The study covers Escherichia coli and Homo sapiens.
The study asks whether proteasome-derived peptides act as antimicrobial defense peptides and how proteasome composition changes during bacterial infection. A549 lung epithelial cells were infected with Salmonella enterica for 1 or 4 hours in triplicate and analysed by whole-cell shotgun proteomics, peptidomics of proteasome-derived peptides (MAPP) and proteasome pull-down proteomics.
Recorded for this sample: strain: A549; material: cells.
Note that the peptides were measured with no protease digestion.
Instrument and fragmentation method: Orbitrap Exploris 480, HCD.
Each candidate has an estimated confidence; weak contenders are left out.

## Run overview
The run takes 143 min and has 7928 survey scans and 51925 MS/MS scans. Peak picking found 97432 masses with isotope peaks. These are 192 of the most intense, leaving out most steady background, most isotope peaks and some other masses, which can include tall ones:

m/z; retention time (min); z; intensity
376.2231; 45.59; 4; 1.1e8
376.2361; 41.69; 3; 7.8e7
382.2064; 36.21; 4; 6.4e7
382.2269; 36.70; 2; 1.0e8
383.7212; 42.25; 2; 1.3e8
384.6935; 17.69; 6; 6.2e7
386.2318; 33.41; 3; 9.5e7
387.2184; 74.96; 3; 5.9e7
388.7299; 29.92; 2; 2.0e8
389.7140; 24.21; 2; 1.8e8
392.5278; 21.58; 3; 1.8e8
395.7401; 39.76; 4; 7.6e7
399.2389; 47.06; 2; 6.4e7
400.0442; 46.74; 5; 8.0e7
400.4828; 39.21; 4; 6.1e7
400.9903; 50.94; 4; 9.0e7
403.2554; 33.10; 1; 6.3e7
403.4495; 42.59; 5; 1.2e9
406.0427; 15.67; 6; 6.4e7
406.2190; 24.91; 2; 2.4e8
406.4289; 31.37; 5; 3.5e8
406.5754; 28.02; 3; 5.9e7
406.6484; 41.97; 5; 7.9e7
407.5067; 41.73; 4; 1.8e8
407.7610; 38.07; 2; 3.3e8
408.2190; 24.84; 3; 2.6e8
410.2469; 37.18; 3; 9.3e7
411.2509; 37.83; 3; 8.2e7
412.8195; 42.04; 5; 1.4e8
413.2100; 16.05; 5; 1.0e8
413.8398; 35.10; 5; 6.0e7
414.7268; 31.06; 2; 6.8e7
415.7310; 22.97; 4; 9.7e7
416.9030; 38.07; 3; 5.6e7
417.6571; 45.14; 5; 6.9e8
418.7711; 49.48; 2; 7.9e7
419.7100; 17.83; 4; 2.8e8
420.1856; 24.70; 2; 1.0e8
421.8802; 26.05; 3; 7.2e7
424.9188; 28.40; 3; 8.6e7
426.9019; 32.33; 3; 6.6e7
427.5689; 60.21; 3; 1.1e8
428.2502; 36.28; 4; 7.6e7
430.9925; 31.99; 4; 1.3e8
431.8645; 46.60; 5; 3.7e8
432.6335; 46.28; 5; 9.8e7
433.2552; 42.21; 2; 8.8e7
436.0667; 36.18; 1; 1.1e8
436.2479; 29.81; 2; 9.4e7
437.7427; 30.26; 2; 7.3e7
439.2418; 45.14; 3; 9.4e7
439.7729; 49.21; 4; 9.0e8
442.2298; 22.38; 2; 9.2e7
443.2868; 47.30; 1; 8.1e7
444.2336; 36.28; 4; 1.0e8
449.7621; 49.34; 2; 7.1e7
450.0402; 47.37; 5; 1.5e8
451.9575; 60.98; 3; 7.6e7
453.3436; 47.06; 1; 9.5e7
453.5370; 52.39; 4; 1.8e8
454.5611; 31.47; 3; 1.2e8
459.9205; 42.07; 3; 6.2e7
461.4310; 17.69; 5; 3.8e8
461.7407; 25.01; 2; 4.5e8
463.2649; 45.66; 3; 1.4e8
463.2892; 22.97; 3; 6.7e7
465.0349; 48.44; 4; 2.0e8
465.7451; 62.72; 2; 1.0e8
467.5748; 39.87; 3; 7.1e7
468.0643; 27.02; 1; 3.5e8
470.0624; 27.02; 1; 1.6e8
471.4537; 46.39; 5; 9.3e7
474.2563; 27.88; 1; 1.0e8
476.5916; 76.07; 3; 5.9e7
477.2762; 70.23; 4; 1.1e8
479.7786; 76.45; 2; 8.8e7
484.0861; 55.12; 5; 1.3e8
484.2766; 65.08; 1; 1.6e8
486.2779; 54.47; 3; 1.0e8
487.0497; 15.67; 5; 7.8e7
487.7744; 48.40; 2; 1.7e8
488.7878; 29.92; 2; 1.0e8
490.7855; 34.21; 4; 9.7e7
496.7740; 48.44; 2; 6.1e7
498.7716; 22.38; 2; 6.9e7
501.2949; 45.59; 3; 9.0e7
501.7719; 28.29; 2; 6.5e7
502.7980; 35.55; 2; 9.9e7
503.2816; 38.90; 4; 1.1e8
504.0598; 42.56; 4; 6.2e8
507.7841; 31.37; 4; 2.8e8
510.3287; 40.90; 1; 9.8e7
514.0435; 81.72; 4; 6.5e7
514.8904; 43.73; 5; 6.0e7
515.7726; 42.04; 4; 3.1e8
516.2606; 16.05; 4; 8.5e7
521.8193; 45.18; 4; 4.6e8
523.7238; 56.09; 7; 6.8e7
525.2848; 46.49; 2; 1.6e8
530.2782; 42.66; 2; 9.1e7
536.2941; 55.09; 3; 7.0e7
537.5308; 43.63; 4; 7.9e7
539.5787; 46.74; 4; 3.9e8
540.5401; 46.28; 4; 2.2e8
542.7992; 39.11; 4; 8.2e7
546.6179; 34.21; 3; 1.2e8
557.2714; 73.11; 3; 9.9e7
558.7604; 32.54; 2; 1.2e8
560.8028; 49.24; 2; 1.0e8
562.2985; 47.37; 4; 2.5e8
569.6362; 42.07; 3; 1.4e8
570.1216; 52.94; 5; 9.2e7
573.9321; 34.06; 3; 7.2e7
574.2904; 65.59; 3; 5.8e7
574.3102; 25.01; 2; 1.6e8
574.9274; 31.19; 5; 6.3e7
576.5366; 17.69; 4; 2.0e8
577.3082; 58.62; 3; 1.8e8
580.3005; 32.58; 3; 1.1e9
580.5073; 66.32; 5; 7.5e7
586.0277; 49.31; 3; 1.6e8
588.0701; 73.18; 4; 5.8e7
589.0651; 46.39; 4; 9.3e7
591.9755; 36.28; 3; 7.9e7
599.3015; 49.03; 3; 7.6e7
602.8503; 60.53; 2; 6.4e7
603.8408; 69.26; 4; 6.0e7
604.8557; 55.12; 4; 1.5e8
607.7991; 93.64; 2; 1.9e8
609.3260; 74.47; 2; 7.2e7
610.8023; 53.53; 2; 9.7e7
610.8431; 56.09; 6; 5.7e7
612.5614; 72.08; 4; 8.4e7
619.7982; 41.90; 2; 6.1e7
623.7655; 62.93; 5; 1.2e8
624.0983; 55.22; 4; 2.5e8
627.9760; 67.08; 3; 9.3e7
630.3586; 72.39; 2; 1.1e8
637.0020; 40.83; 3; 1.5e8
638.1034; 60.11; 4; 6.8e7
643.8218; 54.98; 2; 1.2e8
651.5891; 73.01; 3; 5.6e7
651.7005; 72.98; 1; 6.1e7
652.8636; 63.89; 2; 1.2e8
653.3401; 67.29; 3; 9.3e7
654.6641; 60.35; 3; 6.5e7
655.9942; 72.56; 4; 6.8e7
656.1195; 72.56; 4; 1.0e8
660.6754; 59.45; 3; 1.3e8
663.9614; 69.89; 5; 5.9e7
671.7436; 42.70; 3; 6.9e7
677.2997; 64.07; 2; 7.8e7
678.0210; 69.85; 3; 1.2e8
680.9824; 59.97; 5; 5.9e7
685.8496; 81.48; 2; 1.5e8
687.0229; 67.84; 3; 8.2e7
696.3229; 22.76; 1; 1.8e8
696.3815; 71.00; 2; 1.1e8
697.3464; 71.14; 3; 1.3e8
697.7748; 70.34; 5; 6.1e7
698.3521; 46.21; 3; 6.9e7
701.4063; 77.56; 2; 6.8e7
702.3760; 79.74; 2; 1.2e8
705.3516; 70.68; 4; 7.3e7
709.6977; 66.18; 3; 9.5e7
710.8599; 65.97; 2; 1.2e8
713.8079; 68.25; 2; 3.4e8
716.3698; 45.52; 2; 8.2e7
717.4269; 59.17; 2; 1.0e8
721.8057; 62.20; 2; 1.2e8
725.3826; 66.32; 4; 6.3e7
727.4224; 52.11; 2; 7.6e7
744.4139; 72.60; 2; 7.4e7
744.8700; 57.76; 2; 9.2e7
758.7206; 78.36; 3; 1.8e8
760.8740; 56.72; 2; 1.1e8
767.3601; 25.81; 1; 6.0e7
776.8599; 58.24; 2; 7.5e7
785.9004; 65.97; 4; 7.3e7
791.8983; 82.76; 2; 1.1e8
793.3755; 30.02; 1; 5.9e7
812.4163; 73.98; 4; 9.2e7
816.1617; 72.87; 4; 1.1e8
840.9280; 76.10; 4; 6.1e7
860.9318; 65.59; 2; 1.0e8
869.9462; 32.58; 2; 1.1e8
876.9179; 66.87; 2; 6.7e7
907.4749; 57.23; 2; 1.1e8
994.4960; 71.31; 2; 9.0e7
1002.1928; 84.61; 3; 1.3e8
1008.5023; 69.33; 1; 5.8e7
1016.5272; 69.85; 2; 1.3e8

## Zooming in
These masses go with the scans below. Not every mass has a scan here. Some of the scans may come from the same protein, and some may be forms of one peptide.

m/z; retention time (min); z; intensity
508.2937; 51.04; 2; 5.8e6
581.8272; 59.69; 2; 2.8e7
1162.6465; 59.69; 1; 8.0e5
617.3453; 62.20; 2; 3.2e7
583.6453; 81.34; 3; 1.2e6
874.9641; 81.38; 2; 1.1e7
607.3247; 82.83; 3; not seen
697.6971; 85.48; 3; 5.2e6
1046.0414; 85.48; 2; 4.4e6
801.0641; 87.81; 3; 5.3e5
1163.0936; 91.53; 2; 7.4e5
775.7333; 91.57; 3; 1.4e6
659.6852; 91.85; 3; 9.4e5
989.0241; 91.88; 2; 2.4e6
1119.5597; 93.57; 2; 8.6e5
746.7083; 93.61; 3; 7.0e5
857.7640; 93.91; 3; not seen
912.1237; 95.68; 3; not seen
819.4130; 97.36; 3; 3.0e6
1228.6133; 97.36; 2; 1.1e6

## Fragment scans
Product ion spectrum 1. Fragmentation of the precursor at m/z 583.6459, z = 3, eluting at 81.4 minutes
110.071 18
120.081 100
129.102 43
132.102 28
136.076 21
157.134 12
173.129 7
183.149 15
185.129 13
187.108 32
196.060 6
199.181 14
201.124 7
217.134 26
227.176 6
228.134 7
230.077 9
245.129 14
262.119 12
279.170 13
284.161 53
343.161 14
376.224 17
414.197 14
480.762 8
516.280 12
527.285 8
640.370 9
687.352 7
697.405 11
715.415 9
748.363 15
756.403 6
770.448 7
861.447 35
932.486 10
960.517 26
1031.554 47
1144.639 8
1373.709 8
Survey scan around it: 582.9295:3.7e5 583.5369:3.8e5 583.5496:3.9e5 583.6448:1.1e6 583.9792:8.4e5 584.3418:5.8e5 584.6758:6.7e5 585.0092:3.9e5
Sequence: FNSGKVDIVAINDPFI [99%]
Identified fragments: Imm-F = 120.081; y1 = 132.102; int. AI-CO = 157.134; int. AI = 185.129; int. PF-CO = 217.134; int. IN = 228.134; int. ND = 230.077; int. PF = 245.129; b2 = 262.119; y2 = 279.170; int. IND = 343.161; y3 = 376.224; int. AIND = 414.197; b9++ = 480.762; b10++ = 516.280; b13++ = 687.352; b7 = 748.363; b8 = 861.447; b9 = 960.517; b10 = 1031.554; b11 = 1144.639; b13 = 1373.709

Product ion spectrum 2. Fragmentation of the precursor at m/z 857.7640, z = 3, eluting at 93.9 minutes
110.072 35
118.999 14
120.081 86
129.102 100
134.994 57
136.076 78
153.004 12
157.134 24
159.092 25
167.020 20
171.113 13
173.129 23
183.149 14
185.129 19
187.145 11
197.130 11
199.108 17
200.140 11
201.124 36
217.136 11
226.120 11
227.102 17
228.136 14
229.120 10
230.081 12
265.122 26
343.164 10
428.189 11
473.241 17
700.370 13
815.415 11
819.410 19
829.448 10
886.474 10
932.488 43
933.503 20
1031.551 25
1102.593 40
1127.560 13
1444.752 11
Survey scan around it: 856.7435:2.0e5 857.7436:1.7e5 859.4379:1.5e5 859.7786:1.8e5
Sequence: AFNSGKVDIVAINDPFIDLNYM(+15.99)V [90%]
Identified fragments: Imm-F = 120.081; Imm-Y = 136.076; y2-CH4SO = 201.124; y2 = 265.122; int. IND = 343.164; y3 = 428.189; int. DPFI = 473.241; int. PFIDLN = 700.370; b8 = 819.410; b9 = 932.488; b10 = 1031.551; b11 = 1102.593; y9 = 1127.560; b14 = 1444.752

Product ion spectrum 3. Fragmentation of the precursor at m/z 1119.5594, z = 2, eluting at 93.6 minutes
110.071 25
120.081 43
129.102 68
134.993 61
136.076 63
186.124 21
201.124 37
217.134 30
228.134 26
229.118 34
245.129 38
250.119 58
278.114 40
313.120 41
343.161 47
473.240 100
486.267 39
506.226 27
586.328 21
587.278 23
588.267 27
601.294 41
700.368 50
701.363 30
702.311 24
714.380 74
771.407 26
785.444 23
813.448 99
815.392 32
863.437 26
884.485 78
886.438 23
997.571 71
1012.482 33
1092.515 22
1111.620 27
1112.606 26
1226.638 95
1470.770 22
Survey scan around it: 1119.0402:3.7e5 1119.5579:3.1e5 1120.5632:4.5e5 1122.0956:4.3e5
Sequence: NSGKVDIVAINDPFIDLNYM [99%]
Identified fragments: Imm-F = 120.081; Imm-Y = 136.076; int. GK = 186.124; int. DI-CO = 201.124; int. PF-CO = 217.134; int. IN = 228.134; int. DI = 229.118; int. PF = 245.129; int. NY-CO = 250.119; int. NY = 278.114; y2 = 313.120; int. IND = 343.161; int. DPFI = 473.240; b5 = 486.267; int. DLNY = 506.226; int. PFIDL = 586.328; b6 = 601.294; int. PFIDLN = 700.368; b7 = 714.380; b8 = 813.448; b9 = 884.485; b10 = 997.571; y8 = 1012.482; b11 = 1111.620; b12 = 1226.638; b14 = 1470.770

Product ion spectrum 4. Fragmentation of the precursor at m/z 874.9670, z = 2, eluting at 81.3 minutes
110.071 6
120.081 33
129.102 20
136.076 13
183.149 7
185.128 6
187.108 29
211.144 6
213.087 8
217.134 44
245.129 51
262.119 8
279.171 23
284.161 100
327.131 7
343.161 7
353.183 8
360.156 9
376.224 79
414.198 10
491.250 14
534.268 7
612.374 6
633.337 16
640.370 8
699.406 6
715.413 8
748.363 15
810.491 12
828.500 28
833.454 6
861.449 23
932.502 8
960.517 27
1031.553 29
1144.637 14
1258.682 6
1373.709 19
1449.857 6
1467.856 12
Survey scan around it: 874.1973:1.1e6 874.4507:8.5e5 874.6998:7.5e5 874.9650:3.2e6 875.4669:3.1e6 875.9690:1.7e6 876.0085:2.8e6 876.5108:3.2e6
The same neutral mass as scan 1, at another charge and at about the same time. Shared peaks include scan 1's b7, b8, b9, b10, b11, b13, y2 and y3.
Sequence: FNSGKVDIVAINDPFI [99%]
Identified fragments: Imm-F = 120.081; int. AI = 185.128; int. DP = 213.087; int. PF-CO = 217.134; int. PF = 245.129; b2 = 262.119; y2 = 279.171; int. NDP = 327.131; int. IND = 343.161; int. DPF = 360.156; y3 = 376.224; int. AIND = 414.198; y4 = 491.250; b5 = 534.268; b6 = 633.337; b7 = 748.363; a8 = 833.454; b8 = 861.449; b9 = 960.517; b10 = 1031.553; b11 = 1144.637; b12 = 1258.682; b13 = 1373.709

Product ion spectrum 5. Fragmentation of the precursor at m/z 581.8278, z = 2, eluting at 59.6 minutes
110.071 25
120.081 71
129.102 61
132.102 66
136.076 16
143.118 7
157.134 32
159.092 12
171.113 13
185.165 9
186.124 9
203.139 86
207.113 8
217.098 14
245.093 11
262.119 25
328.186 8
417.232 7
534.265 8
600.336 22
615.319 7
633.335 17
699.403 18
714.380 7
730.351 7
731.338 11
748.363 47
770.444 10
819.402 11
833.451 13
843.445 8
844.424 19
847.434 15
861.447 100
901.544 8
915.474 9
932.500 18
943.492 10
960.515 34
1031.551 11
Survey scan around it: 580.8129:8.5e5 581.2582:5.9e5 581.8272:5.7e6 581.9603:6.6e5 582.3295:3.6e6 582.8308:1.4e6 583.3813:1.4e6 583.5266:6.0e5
Compared with scan 1, this peptide measures about 586.27 Da lighter. Recurring here: scan 1's b2, b7, b8, b9, b10 and y1.
Sequence: FNSGKVDIVAI [99%]
Identified fragments: Imm-F = 120.081; y1 = 132.102; int. VA-CO = 143.118; int. VA = 171.113; int. GK = 186.124; y2 = 203.139; b2-NH3 = 245.093; b2 = 262.119; int. VDI = 328.186; b5 = 534.265; b6-H2O = 615.319; b6 = 633.335; b7-H2O = 730.351; b7-NH3 = 731.338; b7 = 748.363; a8 = 833.451; b8-NH3 = 844.424; b8 = 861.447; y9 = 901.544; b9-NH3 = 943.492; b9 = 960.515; b10 = 1031.551

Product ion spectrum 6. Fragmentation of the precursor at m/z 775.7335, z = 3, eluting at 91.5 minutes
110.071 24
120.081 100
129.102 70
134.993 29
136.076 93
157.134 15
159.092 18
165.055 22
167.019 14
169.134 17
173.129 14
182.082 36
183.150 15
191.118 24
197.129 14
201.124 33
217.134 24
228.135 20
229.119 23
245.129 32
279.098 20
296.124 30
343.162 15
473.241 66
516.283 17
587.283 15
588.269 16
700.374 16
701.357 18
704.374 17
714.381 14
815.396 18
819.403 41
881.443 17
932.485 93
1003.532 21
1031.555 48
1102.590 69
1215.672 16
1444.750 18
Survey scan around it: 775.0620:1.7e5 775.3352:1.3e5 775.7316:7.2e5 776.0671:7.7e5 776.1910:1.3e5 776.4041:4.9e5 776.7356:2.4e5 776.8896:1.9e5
Compared with scan 2, this peptide measures about 246.09 Da lighter. The peaks in common include that scan's b8, b9, b10, b11 and b14.
Sequence: AFNSGKVDIVAINDPFIDLNY [90%]
Identified fragments: Imm-F = 120.081; Imm-Y = 136.076; y1 = 182.082; a2 = 191.118; int. DI-CO = 201.124; int. PF-CO = 217.134; int. IN = 228.135; int. DI = 229.119; int. PF = 245.129; y2-NH3 = 279.098; y2 = 296.124; int. IND = 343.162; int. DPFI = 473.241; b10++ = 516.283; b7 = 704.374; b8 = 819.403; y7 = 881.443; b9 = 932.485; b10 = 1031.555; b11 = 1102.590; b12 = 1215.672; b14 = 1444.750

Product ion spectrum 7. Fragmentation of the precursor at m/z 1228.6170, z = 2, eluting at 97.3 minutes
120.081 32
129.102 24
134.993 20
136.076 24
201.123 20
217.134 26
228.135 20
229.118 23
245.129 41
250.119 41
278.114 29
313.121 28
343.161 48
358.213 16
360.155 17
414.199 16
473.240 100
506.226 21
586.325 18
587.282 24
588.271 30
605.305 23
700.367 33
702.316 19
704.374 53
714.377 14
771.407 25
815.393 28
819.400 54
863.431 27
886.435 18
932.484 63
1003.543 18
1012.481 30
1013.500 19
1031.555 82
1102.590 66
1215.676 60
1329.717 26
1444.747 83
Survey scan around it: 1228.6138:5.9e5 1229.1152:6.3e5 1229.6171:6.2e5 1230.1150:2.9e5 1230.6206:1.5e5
Relative to scan 6, this peptide measures about 131.04 Da heavier. The peaks in common include scan 6's b7, b8, b9, b10, b11, b12 and b14. Moved by the same mass: that scan's y1 to 313.121 (y2 here), y7 to 1012.481 (y8 here).
Sequence: AFNSGKVDIVAINDPFIDLNYM [99%]
Identified fragments: Imm-F = 120.081; Imm-Y = 136.076; int. DI-CO = 201.123; int. PF-CO = 217.134; int. IN = 228.135; int. DI = 229.118; int. PF = 245.129; int. NY-CO = 250.119; int. NY = 278.114; y2 = 313.121; int. IND = 343.161; int. PFI = 358.213; int. DPF = 360.155; int. AIND = 414.199; int. DPFI = 473.240; int. DLNY = 506.226; int. PFIDL = 586.325; b6 = 605.305; int. PFIDLN = 700.367; b7 = 704.374; b15++ = 771.407; b8 = 819.400; b9 = 932.484; y8 = 1012.481; b10 = 1031.555; b11 = 1102.590; b12 = 1215.676; b13 = 1329.717; b14 = 1444.747

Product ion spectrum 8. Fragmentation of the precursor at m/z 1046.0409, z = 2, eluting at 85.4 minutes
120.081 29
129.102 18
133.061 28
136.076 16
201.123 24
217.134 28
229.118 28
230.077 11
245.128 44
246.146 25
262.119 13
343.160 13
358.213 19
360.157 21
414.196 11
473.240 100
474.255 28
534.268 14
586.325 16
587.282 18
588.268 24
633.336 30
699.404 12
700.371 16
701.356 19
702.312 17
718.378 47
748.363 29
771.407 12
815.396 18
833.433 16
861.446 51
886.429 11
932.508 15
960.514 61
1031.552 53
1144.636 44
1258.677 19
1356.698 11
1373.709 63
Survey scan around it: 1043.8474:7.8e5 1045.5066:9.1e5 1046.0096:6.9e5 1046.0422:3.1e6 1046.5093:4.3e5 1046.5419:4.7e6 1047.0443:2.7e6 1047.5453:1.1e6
Against scan 4, this peptide measures about 342.15 Da heavier. The peaks in common include that scan's b6, b7, b8, b9, b10, b11, b12 and b13. Moved by the same mass: that scan's y3 to 718.378 (y6 here).
Sequence: FNSGKVDIVAINDPFIDLN [99%]
Identified fragments: Imm-F = 120.081; y1 = 133.061; int. PF-CO = 217.134; y2-NH3 = 229.118; int. ND = 230.077; int. PF = 245.128; y2 = 246.146; b2 = 262.119; y3-H2O = 343.160; int. PFI = 358.213; int. DPF = 360.157; int. AIND = 414.196; int. DPFI = 473.240; y4 = 474.255; b5 = 534.268; int. PFIDL = 586.325; b6 = 633.336; y6-H2O = 700.371; y6-NH3 = 701.356; y6 = 718.378; b7 = 748.363; y7-H2O = 815.396; b8 = 861.446; b9 = 960.514; b10 = 1031.552; b11 = 1144.636; b12 = 1258.677; b13 = 1373.709

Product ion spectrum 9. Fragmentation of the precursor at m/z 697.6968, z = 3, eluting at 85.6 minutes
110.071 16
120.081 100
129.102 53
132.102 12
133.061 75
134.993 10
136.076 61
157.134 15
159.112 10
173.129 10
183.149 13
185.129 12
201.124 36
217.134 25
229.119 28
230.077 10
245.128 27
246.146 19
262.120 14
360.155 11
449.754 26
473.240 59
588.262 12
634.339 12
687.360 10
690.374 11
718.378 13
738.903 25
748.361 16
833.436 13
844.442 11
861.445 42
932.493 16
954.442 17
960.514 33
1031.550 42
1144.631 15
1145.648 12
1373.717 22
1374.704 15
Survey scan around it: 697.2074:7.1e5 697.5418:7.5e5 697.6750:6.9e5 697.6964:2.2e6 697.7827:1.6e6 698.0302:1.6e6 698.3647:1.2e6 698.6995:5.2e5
The same neutral mass as scan 8, at another charge and at about the same time. Recurring here: scan 8's b8, b9, b10, b11, b13, y1, y2 and y6.
Sequence: FNSGKVDIVAINDPFIDLN [99%]
Identified fragments: Imm-F = 120.081; y1 = 133.061; int. AI-CO = 157.134; int. AI = 185.129; int. PF-CO = 217.134; y2-NH3 = 229.119; int. ND = 230.077; int. PF = 245.128; y2 = 246.146; b2 = 262.120; int. DPF = 360.155; int. DPFI = 473.240; b13++ = 687.360; y6 = 718.378; b7 = 748.361; b8 = 861.445; b9 = 960.514; b10 = 1031.550; b11 = 1144.631; b13 = 1373.717

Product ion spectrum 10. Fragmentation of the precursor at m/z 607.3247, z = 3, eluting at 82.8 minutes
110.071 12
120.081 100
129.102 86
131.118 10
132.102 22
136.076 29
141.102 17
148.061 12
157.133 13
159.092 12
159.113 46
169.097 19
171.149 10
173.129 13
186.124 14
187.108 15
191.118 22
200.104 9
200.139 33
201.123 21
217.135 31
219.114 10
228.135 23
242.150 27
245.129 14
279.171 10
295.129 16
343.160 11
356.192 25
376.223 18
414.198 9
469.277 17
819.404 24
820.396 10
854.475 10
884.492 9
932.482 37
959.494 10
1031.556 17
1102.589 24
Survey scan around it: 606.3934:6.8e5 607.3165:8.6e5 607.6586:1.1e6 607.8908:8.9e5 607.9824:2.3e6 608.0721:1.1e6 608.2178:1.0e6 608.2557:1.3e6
Relative to scan 4, the neutral mass is about 71.03 Da heavier. The peaks in common include that scan's y2 and y3. Shifted by that mass: that scan's b7 to 819.404 (b8 here), b8 to 932.482 (b9 here), b9 to 1031.556 (b10 here), b10 to 1102.589 (b11 here).
Sequence: AFNSGKVDIVAINDPFI [99%]
Identified fragments: Imm-F = 120.081; y1 = 132.102; a2 = 191.118; b2 = 219.114; y2 = 279.171; int. IND = 343.160; y3 = 376.223; int. AIND = 414.198; b8 = 819.404; b9 = 932.482; b10 = 1031.556; b11 = 1102.589

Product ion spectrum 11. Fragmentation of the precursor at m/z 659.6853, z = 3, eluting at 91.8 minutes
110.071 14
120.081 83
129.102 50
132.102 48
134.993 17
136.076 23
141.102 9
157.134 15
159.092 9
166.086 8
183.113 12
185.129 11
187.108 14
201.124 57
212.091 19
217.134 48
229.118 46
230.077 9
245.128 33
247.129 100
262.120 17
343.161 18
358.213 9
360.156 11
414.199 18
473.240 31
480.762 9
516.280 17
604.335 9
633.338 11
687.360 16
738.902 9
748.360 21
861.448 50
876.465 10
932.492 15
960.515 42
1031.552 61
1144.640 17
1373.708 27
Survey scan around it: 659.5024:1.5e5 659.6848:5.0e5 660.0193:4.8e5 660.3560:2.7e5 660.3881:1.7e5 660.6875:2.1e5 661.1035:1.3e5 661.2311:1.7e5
Against scan 8, the neutral mass is about 114.03 Da lighter. Shared peaks include scan 8's b2, b6, b7, b8, b9, b10, b11 and b13. Shifted by that mass: that scan's y6 to 604.335 (y5 here).
Sequence: FNSGKVDIVAINDPFIDL [99%]
Identified fragments: Imm-F = 120.081; y1 = 132.102; int. AI-CO = 157.134; int. AI = 185.129; int. PF-CO = 217.134; y2-H2O = 229.118; int. ND = 230.077; int. PF = 245.128; y2 = 247.129; b2 = 262.120; int. IND = 343.161; int. PFI = 358.213; int. DPF = 360.156; int. AIND = 414.199; int. DPFI = 473.240; b9++ = 480.762; b10++ = 516.280; y5 = 604.335; b6 = 633.338; b13++ = 687.360; b7 = 748.360; b8 = 861.448; b9 = 960.515; b10 = 1031.552; b11 = 1144.640; b13 = 1373.708

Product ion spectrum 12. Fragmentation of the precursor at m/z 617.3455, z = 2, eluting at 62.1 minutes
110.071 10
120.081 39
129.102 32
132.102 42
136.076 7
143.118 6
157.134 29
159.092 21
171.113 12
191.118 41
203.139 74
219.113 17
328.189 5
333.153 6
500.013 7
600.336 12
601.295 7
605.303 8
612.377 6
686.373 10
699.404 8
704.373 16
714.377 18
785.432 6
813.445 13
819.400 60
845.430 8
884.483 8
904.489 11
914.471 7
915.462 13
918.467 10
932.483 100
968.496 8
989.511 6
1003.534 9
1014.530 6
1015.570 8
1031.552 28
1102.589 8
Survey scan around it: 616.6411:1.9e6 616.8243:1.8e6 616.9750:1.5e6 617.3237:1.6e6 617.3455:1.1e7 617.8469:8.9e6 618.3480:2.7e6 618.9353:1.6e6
Compared with scan 5, the neutral mass is about 71.04 Da heavier. Shared peaks include scan 5's y1 and y2. Shifted by that mass: that scan's b2 to 333.153 (b3 here), b5 to 605.303 (b6 here), b6 to 704.373 (b7 here), b7 to 819.400 (b8 here), b8 to 932.483 (b9 here).
Sequence: AFNSGKVDIVAI [99%]
Identified fragments: Imm-F = 120.081; y1 = 132.102; int. VA-CO = 143.118; int. VA = 171.113; a2 = 191.118; y2 = 203.139; b2 = 219.113; int. VDI = 328.189; b3 = 333.153; b6 = 605.303; b7 = 704.373; b8 = 819.400; a9 = 904.489; b9-H2O = 914.471; b9-NH3 = 915.462; b9 = 932.483; b10-NH3 = 1014.530; y10 = 1015.570; b10 = 1031.552; b11 = 1102.589

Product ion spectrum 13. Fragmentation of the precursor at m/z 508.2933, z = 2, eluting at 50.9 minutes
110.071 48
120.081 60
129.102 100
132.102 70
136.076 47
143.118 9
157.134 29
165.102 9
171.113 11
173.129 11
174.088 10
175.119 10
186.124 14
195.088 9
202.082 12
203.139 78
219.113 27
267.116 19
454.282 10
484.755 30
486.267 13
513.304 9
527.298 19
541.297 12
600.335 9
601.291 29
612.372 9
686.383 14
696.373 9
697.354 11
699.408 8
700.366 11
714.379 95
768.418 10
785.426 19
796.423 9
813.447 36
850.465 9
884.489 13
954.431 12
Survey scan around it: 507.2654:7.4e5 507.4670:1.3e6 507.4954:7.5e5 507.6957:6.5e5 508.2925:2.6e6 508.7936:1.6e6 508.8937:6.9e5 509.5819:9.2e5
Against scan 5, the neutral mass is about 147.07 Da lighter. The peaks in common include scan 5's y1 and y2. Shifted by that mass: that scan's b6 to 486.267 (b5 here), b7 to 601.291 (b6 here), b8 to 714.379 (b7 here), b9 to 813.447 (b8 here), b10 to 884.489 (b9 here).
Sequence: NSGKVDIVAI [98%]
Identified fragments: y1 = 132.102; a2 = 174.088; b2 = 202.082; y2 = 203.139; b5 = 486.267; b6 = 601.291; a7 = 686.383; b7-H2O = 696.373; b7-NH3 = 697.354; b7 = 714.379; b8-NH3 = 796.423; b8 = 813.447; b9 = 884.489

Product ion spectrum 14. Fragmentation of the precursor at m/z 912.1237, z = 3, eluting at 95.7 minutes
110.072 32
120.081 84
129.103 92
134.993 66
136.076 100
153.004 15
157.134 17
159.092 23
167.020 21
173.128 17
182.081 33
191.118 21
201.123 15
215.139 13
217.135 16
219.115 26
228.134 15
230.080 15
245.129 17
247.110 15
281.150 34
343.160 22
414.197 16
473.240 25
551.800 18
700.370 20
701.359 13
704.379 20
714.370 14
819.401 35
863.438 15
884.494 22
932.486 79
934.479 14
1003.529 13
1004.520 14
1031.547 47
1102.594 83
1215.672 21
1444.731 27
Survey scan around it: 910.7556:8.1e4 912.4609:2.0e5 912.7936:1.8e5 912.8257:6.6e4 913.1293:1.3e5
Against scan 2, the neutral mass is about 163.08 Da heavier. Recurring here: that scan's b8, b9, b10 and b11.
Sequence: AFNSGKVDIVAINDPFIDLNYM(+15.99)VY [90%]
Identified fragments: Imm-F = 120.081; Imm-Y = 136.076; y1 = 182.081; a2 = 191.118; int. PF-CO = 217.135; b2 = 219.115; int. IN = 228.134; int. PF = 245.129; int. M(+15.99)V = 247.110; y2 = 281.150; int. IND = 343.160; int. AIND = 414.197; int. DPFI = 473.240; b11++ = 551.800; int. PFIDLN = 700.370; b7 = 704.379; b14-NH3++ = 714.370; b8 = 819.401; b9 = 932.486; b10 = 1031.547; b11 = 1102.594; b12 = 1215.672

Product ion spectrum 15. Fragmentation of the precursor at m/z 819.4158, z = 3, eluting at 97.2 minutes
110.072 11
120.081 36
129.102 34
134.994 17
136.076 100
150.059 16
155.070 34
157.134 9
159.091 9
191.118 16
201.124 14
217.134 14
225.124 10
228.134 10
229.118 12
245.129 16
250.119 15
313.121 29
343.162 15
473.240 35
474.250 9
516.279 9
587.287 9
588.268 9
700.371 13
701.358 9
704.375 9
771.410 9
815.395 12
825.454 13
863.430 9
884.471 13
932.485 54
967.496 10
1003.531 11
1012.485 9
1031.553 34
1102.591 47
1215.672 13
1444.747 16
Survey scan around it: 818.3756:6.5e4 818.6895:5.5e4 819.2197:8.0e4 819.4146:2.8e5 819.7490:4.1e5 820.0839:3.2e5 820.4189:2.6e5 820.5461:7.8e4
Same neutral mass as scan 7, in a different charge state and at about the same time. Recurring here: that scan's b9, b10, b11, b12, b14, b15++, y2 and y8.
Sequence: AFNSGKVDIVAINDPFIDLNYM [90%]
Identified fragments: Imm-F = 120.081; Imm-Y = 136.076; y1 = 150.059; a2 = 191.118; int. DI-CO = 201.124; int. PF-CO = 217.134; int. IN = 228.134; int. DI = 229.118; int. PF = 245.129; y2 = 313.121; int. IND = 343.162; int. DPFI = 473.240; b10++ = 516.279; b6-H2O = 587.287; int. PFIDLN = 700.371; b7 = 704.375; b15++ = 771.410; b9 = 932.485; y8 = 1012.485; b10 = 1031.553; b11 = 1102.591; b12 = 1215.672; b14 = 1444.747

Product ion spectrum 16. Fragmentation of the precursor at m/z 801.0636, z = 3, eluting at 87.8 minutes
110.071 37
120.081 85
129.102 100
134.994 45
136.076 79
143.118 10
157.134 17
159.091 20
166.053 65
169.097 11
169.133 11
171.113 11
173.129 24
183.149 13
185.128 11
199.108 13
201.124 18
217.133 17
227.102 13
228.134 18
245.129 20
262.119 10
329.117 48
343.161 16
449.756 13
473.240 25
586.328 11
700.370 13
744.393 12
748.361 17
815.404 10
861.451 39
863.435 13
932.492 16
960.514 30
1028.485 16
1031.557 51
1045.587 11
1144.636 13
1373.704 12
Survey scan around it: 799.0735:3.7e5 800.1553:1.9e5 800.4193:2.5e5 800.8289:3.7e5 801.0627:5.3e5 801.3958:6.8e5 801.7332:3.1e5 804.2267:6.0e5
Compared with scan 9, this peptide measures about 310.10 Da heavier. The peaks in common include that scan's b2, b7, b8, b9, b10, b11 and b13. Shifted by that mass: that scan's y6 to 1028.485 (y8 here).
Sequence: FNSGKVDIVAINDPFIDLNYM(+15.99) [90%]
Identified fragments: Imm-F = 120.081; Imm-Y = 136.076; int. VA-CO = 143.118; int. AI-CO = 157.134; y1 = 166.053; int. VA = 171.113; int. AI = 185.128; int. PF-CO = 217.133; int. IN = 228.134; int. PF = 245.129; b2 = 262.119; y2 = 329.117; int. IND = 343.161; int. DPFI = 473.240; int. PFIDL = 586.328; int. PFIDLN = 700.370; b7 = 748.361; b8 = 861.451; b9 = 960.514; y8 = 1028.485; b10 = 1031.557; b11 = 1144.636; b13 = 1373.704

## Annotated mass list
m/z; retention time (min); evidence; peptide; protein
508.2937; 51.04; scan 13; NSGKVDIVAI; GAPDH
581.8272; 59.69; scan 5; FNSGKVDIVAI; GAPDH
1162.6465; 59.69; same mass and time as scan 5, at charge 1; FNSGKVDIVAI; GAPDH
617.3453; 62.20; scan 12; AFNSGKVDIVAI; GAPDH
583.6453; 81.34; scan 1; FNSGKVDIVAINDPFI; GAPDH
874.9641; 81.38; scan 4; FNSGKVDIVAINDPFI; GAPDH
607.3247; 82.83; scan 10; AFNSGKVDIVAINDPFI; GAPDH
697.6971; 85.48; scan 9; FNSGKVDIVAINDPFIDLN; GAPDH
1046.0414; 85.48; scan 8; FNSGKVDIVAINDPFIDLN; GAPDH
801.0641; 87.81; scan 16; FNSGKVDIVAINDPFIDLNYM(+15.99); GAPDH
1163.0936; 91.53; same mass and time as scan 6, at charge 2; AFNSGKVDIVAINDPFIDLNY; GAPDH
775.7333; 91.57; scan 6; AFNSGKVDIVAINDPFIDLNY; GAPDH
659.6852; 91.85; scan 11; FNSGKVDIVAINDPFIDL; GAPDH
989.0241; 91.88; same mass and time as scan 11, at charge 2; FNSGKVDIVAINDPFIDL; GAPDH
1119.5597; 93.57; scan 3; NSGKVDIVAINDPFIDLNYM; GAPDH
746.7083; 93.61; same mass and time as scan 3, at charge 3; NSGKVDIVAINDPFIDLNYM; GAPDH
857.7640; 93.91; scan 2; AFNSGKVDIVAINDPFIDLNYM(+15.99)V; GAPDH
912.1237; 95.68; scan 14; AFNSGKVDIVAINDPFIDLNYM(+15.99)VY; GAPDH
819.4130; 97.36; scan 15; AFNSGKVDIVAINDPFIDLNYM; GAPDH
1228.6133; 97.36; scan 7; AFNSGKVDIVAINDPFIDLNYM; GAPDH

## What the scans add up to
- Scans 1, 2, 3, 4, 5, 6, 7, 8, 9, 10, 11, 12, 13, 14, 15 and 16: 13 peptides of Glyceraldehyde-3-phosphate dehydrogenase (GAPDH, P04406). These scans cover residues 22-45 of its 335 residues.